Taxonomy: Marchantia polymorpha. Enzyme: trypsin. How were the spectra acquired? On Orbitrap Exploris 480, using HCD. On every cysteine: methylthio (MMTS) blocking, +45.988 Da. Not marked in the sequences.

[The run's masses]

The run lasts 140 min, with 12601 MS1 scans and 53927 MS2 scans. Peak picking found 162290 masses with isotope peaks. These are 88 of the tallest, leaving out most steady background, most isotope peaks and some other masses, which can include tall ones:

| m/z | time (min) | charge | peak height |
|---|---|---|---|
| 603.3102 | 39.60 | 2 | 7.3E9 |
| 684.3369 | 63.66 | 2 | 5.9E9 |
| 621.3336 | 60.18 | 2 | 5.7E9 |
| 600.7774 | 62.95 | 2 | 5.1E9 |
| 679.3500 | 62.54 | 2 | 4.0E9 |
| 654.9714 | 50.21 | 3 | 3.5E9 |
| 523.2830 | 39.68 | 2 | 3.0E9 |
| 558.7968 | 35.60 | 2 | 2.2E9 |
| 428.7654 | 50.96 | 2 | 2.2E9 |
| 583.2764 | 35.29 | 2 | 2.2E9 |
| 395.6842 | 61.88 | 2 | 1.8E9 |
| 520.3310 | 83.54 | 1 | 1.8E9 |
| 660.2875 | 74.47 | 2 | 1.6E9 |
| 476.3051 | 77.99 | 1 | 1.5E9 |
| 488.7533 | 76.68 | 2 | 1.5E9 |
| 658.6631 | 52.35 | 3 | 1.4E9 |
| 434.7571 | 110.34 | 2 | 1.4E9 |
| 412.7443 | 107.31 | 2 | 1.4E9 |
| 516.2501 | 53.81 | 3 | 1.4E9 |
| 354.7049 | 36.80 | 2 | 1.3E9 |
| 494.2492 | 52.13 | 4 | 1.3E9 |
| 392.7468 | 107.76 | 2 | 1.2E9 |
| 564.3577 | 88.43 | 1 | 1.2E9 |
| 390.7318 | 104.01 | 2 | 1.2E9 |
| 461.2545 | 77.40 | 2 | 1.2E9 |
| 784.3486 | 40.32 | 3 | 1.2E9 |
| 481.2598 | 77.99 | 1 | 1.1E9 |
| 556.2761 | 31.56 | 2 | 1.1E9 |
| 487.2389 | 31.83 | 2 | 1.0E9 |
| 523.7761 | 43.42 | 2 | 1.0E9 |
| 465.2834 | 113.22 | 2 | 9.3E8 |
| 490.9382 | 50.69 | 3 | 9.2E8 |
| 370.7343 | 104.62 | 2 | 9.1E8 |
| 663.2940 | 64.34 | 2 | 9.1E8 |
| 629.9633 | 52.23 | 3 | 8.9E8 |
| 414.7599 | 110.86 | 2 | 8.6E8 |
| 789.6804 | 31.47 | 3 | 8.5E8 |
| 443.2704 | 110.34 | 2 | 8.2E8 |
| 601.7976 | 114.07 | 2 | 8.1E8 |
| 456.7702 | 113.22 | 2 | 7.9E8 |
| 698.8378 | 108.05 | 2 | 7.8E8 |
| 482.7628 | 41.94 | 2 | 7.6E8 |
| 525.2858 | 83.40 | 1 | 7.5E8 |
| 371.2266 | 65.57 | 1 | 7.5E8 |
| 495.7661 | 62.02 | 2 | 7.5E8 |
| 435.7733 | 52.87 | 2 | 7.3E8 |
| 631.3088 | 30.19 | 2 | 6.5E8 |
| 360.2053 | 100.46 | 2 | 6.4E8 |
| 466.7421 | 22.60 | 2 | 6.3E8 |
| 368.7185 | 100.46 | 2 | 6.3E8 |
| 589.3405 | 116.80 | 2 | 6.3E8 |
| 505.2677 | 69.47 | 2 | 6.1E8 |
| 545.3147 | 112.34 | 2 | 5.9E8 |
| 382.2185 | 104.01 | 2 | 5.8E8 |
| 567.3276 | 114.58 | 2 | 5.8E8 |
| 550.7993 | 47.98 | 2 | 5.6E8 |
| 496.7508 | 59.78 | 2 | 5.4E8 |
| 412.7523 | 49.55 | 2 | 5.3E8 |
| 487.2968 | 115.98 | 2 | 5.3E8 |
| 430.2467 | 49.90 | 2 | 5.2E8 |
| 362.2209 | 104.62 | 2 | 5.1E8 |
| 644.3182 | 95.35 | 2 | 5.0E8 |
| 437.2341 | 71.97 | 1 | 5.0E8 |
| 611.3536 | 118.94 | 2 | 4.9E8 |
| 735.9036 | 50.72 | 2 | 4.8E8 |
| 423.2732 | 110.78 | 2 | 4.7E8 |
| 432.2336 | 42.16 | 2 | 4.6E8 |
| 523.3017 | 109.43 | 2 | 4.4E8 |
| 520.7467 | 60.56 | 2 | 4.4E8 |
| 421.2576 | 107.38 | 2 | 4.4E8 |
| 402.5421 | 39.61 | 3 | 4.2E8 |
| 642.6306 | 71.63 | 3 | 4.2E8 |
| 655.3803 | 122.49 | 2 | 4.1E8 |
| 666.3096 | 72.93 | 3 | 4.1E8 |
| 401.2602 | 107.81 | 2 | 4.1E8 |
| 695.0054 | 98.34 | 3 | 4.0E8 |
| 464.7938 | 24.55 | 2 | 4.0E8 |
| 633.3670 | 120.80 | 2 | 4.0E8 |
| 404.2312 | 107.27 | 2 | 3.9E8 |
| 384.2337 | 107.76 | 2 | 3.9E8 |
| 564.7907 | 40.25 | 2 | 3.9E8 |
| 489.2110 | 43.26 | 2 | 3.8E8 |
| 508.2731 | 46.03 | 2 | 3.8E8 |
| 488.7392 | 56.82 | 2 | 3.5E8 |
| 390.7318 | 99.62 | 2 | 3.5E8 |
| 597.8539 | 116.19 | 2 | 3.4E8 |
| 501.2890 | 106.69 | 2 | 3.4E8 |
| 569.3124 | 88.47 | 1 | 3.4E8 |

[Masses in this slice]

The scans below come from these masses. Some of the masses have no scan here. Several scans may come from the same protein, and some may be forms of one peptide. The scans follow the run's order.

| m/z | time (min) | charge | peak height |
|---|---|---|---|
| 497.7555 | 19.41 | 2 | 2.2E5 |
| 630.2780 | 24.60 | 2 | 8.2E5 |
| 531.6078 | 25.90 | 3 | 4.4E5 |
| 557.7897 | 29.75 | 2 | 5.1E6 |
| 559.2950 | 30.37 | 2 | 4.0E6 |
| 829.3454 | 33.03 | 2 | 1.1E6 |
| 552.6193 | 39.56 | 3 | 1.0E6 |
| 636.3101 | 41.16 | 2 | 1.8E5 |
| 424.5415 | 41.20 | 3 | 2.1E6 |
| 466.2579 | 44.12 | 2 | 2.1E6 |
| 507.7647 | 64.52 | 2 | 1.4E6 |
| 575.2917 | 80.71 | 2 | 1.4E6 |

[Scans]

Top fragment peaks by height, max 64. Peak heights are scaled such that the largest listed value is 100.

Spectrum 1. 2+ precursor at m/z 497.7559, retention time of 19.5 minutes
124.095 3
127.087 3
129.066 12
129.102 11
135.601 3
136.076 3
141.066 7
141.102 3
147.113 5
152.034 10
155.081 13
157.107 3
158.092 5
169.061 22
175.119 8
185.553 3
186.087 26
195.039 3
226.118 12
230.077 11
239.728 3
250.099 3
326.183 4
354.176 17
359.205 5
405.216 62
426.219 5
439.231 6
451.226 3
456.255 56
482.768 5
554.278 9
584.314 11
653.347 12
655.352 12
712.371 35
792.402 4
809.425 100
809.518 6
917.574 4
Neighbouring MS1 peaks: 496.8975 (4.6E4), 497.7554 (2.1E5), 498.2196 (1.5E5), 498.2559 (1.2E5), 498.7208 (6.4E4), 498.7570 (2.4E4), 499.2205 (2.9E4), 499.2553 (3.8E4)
Interpreted peaks:
809.43  y_8
405.22  y_8^2+
456.26  y_4
712.37  y_7
186.09  b_2
169.06  b_2-17
354.18  int. QPGA
155.08  int. PG
226.12  int. QP
129.07  int. GA
655.35  y_6
584.31  y_5
175.12  y_1
439.23  y_4-17
158.09  a_2
359.21  y_3
792.40  y_8-17
451.23  int. PGAQP
157.11  y_1-18
127.09  int. PG-28
Top candidate: GQPGAQPPSR
Certainty: near certain, 99%
From: C2H2-type domain-containing protein (AXG93_2294s1380, A0A176WEI8)

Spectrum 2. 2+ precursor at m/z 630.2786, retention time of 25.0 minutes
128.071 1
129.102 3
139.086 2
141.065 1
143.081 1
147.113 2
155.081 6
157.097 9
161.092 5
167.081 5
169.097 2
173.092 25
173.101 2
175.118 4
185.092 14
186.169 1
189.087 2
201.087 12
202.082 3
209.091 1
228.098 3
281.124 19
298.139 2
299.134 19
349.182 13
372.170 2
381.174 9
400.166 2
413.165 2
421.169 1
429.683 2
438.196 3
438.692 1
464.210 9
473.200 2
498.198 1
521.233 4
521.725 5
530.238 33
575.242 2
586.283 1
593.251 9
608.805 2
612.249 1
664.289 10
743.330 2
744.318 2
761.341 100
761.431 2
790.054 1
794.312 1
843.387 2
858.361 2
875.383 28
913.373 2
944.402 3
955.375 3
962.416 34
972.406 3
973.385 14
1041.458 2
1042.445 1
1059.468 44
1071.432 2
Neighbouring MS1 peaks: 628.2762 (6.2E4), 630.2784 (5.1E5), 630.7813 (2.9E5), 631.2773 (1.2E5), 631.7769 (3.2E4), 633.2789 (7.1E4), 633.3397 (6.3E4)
Interpreted peaks:
761.34  y_7
1059.47  y_10
962.42  y_9
530.24  y_10^2+
875.38  y_8
173.09  a_2
281.12  int. PSN-18
299.13  int. PSN
185.09  int. PS
349.18  y_3
201.09  b_2
664.29  y_6
593.25  y_5
157.10  int. PS-28
464.21  y_4
381.17  y_7^2+
167.08  int. PS-18
521.73  y_10-17^2+
175.12  y_1
521.23  y_10-18^2+
202.08  int. SN
438.20  y_8^2+
944.40  y_9-18
473.20  y_9-17^2+
743.33  y_7-18
858.36  y_8-17
744.32  y_7-17
429.68  y_8-17^2+
413.17  int. PAED
169.10  int. PA
575.24  y_5-18
298.14  b_3
1041.46  y_10-18
372.17  y_7-18^2+
1042.45  y_10-17
Top candidate: AEPSNPAEDSSR
Certainty: near certain, 99%
From: C2H2-type domain-containing protein (AXG93_2294s1380, A0A176WEI8)

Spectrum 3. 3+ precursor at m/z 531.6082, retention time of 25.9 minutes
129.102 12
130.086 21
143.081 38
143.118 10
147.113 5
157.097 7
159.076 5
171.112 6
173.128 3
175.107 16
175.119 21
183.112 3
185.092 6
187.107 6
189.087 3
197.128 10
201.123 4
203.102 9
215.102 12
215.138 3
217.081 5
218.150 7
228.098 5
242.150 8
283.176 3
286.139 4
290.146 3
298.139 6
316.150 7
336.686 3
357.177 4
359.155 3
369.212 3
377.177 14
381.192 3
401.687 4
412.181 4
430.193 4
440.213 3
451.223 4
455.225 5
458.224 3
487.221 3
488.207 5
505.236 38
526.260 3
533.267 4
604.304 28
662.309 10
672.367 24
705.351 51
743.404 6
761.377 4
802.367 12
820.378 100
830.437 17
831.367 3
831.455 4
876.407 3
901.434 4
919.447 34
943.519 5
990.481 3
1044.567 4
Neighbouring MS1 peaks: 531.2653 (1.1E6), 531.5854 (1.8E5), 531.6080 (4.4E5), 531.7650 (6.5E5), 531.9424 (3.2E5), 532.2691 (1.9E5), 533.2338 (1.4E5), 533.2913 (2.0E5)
Interpreted peaks:
672.37  y_7
130.09  y_1-17
830.44  y_9
175.11  a_2
129.10  y_1-18
203.10  b_2
316.15  y_3-17
218.15  y_2
185.09  b_2-18
743.40  y_8
147.11  y_1
455.23  int. PGKGD
943.52  y_10
430.19  b_5-18
1044.57  y_11
201.12  y_2-17
336.69  y_7^2+
283.18  int. PGK
369.21  int. ISAP
526.26  int. PGKGDA
359.16  b_4-18
Top candidate: TTSSATTISAPGKGDAK
Certainty: near certain, 99%
From: C2H2-type domain-containing protein (AXG93_2294s1380, A0A176WEI8)
Probable second peptide in the scan: AAVDTVQSDR, 2+, precursor 531.26. Ions: b_2 143.08, y_1 175.12, b_3 242.15, y_2 290.15, b_4 357.18, y_3 377.18, b_5 458.22, y_4 505.24, y_5 604.30, y_6 705.35, y_7 820.38, y_8 919.45, y_9 990.48

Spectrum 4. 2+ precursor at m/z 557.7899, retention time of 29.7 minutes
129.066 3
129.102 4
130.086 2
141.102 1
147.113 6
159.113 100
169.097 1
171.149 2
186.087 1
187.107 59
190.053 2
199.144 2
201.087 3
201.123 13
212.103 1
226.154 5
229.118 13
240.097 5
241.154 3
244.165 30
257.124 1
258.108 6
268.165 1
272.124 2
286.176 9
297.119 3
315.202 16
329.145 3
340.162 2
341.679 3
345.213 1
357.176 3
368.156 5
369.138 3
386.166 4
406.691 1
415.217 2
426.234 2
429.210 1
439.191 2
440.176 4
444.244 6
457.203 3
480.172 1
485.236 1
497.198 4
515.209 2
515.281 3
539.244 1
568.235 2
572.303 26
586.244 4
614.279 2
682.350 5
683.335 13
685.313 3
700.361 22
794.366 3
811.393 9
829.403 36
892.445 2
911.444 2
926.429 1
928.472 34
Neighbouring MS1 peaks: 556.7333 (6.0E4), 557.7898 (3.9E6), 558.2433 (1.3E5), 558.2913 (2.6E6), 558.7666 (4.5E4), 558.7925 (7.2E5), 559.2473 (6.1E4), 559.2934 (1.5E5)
Interpreted peaks:
159.11  a_2
187.11  b_2
829.40  y_8
928.47  y_9
244.17  y_2
572.30  y_6
700.36  y_7
315.20  y_3
229.12  int. VE
683.34  y_7-17
201.12  int. VE-28
286.18  b_3
811.39  y_8-18
147.11  y_1
444.24  y_4
258.11  int. EQ
226.15  y_2-18
240.10  int. EQ-18
682.35  y_7-18
129.10  y_1-18
386.17  int. EQGA
329.15  int. GAEA
357.18  int. VEQ
341.68  y_7-18^2+
515.28  y_5
201.09  int. AE
129.07  int. GA
171.15  int. VV-28
415.22  b_4
272.12  int. AEA
426.23  y_4-18
130.09  y_1-17
199.14  int. VV
911.44  y_9-17
169.10  b_2-18
257.12  int. QGA
268.17  b_3-18
186.09  int. QG
406.69  y_8-17^2+
Top candidate: SVVEQGAEAPK
Certainty: near certain, 99%
From: C2H2-type domain-containing protein (AXG93_2294s1380, A0A176WEI8)

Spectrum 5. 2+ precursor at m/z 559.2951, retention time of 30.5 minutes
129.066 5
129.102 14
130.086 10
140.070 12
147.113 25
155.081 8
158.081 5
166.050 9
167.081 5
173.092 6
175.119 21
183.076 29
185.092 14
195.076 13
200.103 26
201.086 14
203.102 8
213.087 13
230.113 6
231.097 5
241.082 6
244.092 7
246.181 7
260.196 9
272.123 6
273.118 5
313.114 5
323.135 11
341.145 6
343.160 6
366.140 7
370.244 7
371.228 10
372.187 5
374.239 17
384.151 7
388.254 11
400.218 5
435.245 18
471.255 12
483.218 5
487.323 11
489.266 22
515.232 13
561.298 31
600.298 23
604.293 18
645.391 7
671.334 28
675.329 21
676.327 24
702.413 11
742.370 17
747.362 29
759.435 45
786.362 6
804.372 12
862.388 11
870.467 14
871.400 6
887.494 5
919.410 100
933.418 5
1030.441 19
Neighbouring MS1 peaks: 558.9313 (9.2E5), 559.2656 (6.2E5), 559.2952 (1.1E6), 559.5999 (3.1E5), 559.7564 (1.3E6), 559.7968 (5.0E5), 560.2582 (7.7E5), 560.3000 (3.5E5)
Interpreted peaks:
759.44  y_8
147.11  y_1
435.25  y_9-18^2+
870.47  y_9-17
129.10  y_1-18
213.09  b_2-18
702.41  y_7
388.25  y_3
487.32  y_4
371.23  y_3-17
130.09  y_1-17
260.20  y_2
203.10  a_2
645.39  y_6
370.24  y_3-18
341.15  b_3-18
887.49  y_9
273.12  int. GGSA
231.10  b_2
Top candidate: ETQGGSAVQLK
Certainty: near certain, 99%
From: C2H2-type domain-containing protein (AXG93_2294s1380, A0A176WEI8)

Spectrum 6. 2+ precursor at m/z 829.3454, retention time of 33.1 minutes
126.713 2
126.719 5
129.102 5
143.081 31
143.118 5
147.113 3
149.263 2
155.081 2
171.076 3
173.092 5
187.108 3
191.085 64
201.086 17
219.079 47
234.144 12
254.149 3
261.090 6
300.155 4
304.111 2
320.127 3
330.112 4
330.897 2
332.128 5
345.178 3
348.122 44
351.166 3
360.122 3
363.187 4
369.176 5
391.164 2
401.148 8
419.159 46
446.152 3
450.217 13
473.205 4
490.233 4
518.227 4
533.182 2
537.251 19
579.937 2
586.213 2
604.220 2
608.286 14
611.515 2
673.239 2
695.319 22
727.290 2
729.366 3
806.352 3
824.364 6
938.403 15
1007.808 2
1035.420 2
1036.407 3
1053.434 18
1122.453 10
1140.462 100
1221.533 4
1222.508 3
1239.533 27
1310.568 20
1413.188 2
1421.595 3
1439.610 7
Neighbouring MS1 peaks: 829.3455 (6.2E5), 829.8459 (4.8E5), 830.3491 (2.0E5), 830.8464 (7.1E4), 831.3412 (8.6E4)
Interpreted peaks:
1140.46  y_11
191.09  a_2
219.08  b_2
419.16  b_4
348.12  b_3
1239.53  y_12
695.32  y_7
1310.57  y_13
537.25  y_5
1053.43  y_10
201.09  int. EA
938.40  y_9
608.29  y_6
450.22  y_4
234.14  y_2
1122.45  y_11-18
401.15  b_4-18
1439.61  y_14
824.36  y_8
261.09  int. ME
129.10  y_1-18
173.09  int. EA-28
332.13  int. MEA
518.23  b_5
363.19  y_3
300.16  int. EAV
490.23  a_5
330.11  b_3-18
320.13  a_3
1222.51  y_12-17
345.18  y_3-18
446.15  int. SDNE
1421.60  y_14-18
147.11  y_1
1036.41  y_10-17
187.11  int. VS
806.35  y_8-18
391.16  a_4
1035.42  y_10-18
304.11  int. SSE
Top candidate: SMEAVSDNESASSESK
Certainty: near certain, 99%
From: C2H2-type domain-containing protein (AXG93_2294s1380, A0A176WEI8)

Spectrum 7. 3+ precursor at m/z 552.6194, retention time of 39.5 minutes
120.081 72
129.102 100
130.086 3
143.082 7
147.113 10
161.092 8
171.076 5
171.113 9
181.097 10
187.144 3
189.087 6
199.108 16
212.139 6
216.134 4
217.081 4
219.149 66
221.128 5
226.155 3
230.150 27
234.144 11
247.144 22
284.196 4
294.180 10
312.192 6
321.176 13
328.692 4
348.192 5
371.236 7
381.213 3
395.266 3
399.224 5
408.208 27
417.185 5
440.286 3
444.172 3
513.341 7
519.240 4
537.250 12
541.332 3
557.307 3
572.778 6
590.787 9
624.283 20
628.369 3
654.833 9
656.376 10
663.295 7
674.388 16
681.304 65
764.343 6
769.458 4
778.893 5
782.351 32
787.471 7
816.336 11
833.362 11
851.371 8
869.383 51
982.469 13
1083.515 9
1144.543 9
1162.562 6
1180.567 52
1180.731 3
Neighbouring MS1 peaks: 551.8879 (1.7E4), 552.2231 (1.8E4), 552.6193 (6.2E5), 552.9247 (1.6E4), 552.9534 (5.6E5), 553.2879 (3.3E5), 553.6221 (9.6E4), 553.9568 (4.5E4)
Interpreted peaks:
129.10  y_1-18
120.08  imm(F)
219.15  a_2
681.30  y_7
1180.57  y_12
869.38  y_9
782.35  y_8
230.15  int. TK
408.21  y_4
247.14  b_2
624.28  y_6
199.11  int. PT
674.39  b_6
982.47  y_10
321.18  y_3
537.25  y_5
234.14  y_2
181.10  int. PT-18
147.11  y_1
656.38  b_6-18
294.18  int. PTI-18
1083.52  y_11
590.79  y_12^2+
654.83  y_13^2+
171.11  int. PT-28
851.37  y_9-18
161.09  y_3^2+
787.47  b_7
663.30  y_7-18
764.34  y_8-18
189.09  int. ST
312.19  int. PTI
1162.56  y_12-18
212.14  int. TK-18
171.08  int. ST-18
348.19  b_3
399.22  int. PTIS
778.89  y_15^2+
216.13  y_2-18
217.08  int. SE
519.24  y_5-18
328.69  b_6-18^2+
769.46  b_7-18
440.29  int. KPTI
130.09  y_1-17
226.16  int. KP
Top candidate: VFTKPTISTGSESSSK
Certainty: near certain, 99%
From: C2H2-type domain-containing protein (AXG93_2294s1380, A0A176WEI8)

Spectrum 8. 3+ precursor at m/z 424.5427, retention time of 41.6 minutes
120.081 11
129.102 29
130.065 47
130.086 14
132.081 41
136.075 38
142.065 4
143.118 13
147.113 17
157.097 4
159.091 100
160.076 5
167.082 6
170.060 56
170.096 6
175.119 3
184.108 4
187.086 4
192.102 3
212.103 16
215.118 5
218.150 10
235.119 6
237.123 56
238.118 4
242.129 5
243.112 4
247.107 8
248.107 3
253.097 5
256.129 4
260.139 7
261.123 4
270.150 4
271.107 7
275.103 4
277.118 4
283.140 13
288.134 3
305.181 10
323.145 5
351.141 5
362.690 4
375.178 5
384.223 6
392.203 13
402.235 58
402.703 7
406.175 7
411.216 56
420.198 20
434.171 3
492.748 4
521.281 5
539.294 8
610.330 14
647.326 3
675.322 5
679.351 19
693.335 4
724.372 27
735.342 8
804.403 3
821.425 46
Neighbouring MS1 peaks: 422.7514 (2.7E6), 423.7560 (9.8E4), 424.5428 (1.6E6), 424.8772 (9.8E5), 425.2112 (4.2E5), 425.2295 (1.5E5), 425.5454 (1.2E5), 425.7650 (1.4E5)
Interpreted peaks:
159.09  imm(W)
402.24  y_4
411.22  y_8^2+
821.43  y_8
136.08  imm(Y)
129.10  y_1-18
724.37  y_7
420.20  int. PNAH
147.11  y_1
212.10  int. PN
130.09  y_1-17
610.33  y_6
283.14  int. PNA
218.15  y_2
305.18  y_3
539.29  y_5
402.70  y_8-17^2+
260.14  a_2
235.12  int. HP
384.22  y_4-18
521.28  y_5-18
323.15  int. NAH
256.13  int. PSA
261.12  int. YP
270.15  y_5^2+
362.69  y_7^2+
238.12  int. PSA-18
492.75  y_9^2+
184.11  int. PN-28
804.40  y_8-17
288.13  b_2
Top candidate: WTYPNAHPSAK
Certainty: near certain, 99%
From: C2H2-type domain-containing protein (AXG93_2294s1380, A0A176WEI8)

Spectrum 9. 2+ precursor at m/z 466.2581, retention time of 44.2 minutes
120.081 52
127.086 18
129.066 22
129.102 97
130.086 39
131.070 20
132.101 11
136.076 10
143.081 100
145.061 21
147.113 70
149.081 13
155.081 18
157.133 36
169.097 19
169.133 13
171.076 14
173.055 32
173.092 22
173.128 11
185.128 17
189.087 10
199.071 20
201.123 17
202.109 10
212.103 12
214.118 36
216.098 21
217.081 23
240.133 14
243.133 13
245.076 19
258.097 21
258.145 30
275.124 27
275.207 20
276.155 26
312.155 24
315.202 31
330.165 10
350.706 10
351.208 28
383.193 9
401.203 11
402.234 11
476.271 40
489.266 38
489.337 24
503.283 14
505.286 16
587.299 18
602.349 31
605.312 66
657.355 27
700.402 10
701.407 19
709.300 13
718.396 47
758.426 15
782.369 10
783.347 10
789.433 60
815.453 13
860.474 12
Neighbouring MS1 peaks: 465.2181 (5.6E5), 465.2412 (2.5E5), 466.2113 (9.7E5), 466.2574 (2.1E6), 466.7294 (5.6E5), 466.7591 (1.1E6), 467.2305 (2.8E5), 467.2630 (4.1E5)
Interpreted peaks:
129.10  y_1-18
147.11  y_1
130.09  y_1-17
489.27  y_5
602.35  y_6
315.20  y_3
312.16  b_3-18
217.08  b_2
199.07  b_2-18
201.12  y_2-17
402.23  y_4
330.17  b_3
189.09  a_2
Top candidate: ESLLSSPAK
Certainty: very likely, 95%
From: C2H2-type domain-containing protein (AXG93_2294s1380, A0A176WEI8)

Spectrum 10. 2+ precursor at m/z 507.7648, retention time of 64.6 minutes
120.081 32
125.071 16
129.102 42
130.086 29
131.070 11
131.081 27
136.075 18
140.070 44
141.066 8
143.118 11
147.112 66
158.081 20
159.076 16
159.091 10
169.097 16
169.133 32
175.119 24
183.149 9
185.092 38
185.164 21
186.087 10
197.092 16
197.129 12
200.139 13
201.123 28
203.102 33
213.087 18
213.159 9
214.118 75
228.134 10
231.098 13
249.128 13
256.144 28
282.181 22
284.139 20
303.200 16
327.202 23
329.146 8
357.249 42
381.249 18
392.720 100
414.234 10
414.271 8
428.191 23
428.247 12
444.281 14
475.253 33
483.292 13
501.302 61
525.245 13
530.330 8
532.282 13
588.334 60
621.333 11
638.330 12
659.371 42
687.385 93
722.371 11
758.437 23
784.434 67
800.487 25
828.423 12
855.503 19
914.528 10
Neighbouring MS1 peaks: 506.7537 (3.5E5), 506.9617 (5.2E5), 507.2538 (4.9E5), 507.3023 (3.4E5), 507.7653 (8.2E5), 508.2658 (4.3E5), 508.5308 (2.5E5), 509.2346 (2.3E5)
Interpreted peaks:
392.72  y_7^2+
687.39  y_6
784.43  y_7
147.11  y_1
501.30  y_5
357.25  y_3
129.10  y_1-18
203.10  a_2
130.09  y_1-17
428.19  int. PWGS
213.09  b_2-18
444.28  y_4
525.25  int. PWGSP
483.29  y_5-18
231.10  b_2
638.33  int. PWGSPI
159.09  imm(W)
Top candidate: ETPWGSPIK
Certainty: near certain, 99%
From: C2H2-type domain-containing protein (AXG93_2294s1380, A0A176WEI8)

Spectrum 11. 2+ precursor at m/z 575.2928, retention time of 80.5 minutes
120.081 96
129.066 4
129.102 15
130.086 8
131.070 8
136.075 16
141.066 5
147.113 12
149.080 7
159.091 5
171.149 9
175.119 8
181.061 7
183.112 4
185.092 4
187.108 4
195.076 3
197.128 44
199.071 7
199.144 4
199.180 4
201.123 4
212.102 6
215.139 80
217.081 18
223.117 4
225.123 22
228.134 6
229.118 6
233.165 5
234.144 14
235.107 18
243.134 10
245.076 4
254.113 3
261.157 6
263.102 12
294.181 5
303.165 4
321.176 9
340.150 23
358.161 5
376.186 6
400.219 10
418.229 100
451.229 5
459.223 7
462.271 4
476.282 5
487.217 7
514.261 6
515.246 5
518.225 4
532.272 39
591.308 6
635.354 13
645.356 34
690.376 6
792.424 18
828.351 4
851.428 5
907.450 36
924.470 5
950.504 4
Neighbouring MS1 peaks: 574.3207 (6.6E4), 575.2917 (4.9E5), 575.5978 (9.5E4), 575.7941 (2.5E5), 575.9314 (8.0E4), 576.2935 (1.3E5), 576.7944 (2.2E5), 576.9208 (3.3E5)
Interpreted peaks:
418.23  y_4
120.08  imm(F)
215.14  a_2
532.27  y_5
907.45  y_8
645.36  y_6
340.15  b_3-18
225.12  b_2-18
235.11  int. DF-28
792.42  y_7
129.10  y_1-18
234.14  y_2
263.10  int. DF
147.11  y_1
400.22  y_4-18
243.13  b_2
321.18  y_3
130.09  y_1-17
487.22  b_4-18
212.10  int. NP
514.26  y_5-18
228.13  int. LN
376.19  int. LDF
261.16  int. FL
229.12  int. LD
358.16  b_3
233.17  int. FL-28
515.25  y_5-17
201.12  int. LD-28
185.09  int. PS
303.17  y_3-18
Top candidate: ELDFLNPSSK
Certainty: near certain, 99%
From: C2H2-type domain-containing protein (AXG93_2294s1380, A0A176WEI8)

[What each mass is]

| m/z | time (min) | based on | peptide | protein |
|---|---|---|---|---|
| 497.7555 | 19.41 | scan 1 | GQPGAQPPSR | C2H2-type domain-containing protein (A0A176WEI8) |
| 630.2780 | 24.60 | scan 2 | AEPSNPAEDSSR | C2H2-type domain-containing protein (A0A176WEI8) |
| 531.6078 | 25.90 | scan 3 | TTSSATTISAPGKGDAK | C2H2-type domain-containing protein (A0A176WEI8) |
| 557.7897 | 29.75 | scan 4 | SVVEQGAEAPK | C2H2-type domain-containing protein (A0A176WEI8) |
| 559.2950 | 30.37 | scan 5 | ETQGGSAVQLK | C2H2-type domain-containing protein (A0A176WEI8) |
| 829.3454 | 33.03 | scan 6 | SMEAVSDNESASSESK | C2H2-type domain-containing protein (A0A176WEI8) |
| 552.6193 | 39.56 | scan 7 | VFTKPTISTGSESSSK | C2H2-type domain-containing protein (A0A176WEI8) |
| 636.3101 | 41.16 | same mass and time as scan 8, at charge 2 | WTYPNAHPSAK | C2H2-type domain-containing protein (A0A176WEI8) |
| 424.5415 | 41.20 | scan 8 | WTYPNAHPSAK | C2H2-type domain-containing protein (A0A176WEI8) |
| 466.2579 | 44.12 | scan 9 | ESLLSSPAK | C2H2-type domain-containing protein (A0A176WEI8) |
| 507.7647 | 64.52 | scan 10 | ETPWGSPIK | C2H2-type domain-containing protein (A0A176WEI8) |
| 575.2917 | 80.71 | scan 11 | ELDFLNPSSK | C2H2-type domain-containing protein (A0A176WEI8) |

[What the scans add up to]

- Scans 1, 2, 3, 4, 5, 6, 7, 8, 9, 10 and 11: 11 peptides of C2H2-type domain-containing protein (AXG93_2294s1380, A0A176WEI8). These scans cover residues 3-12, 83-92, 128-139, 142-157, 193-203, 223-233, 266-293, 306-321, 342-350 and 352-360 of its 1153 residues.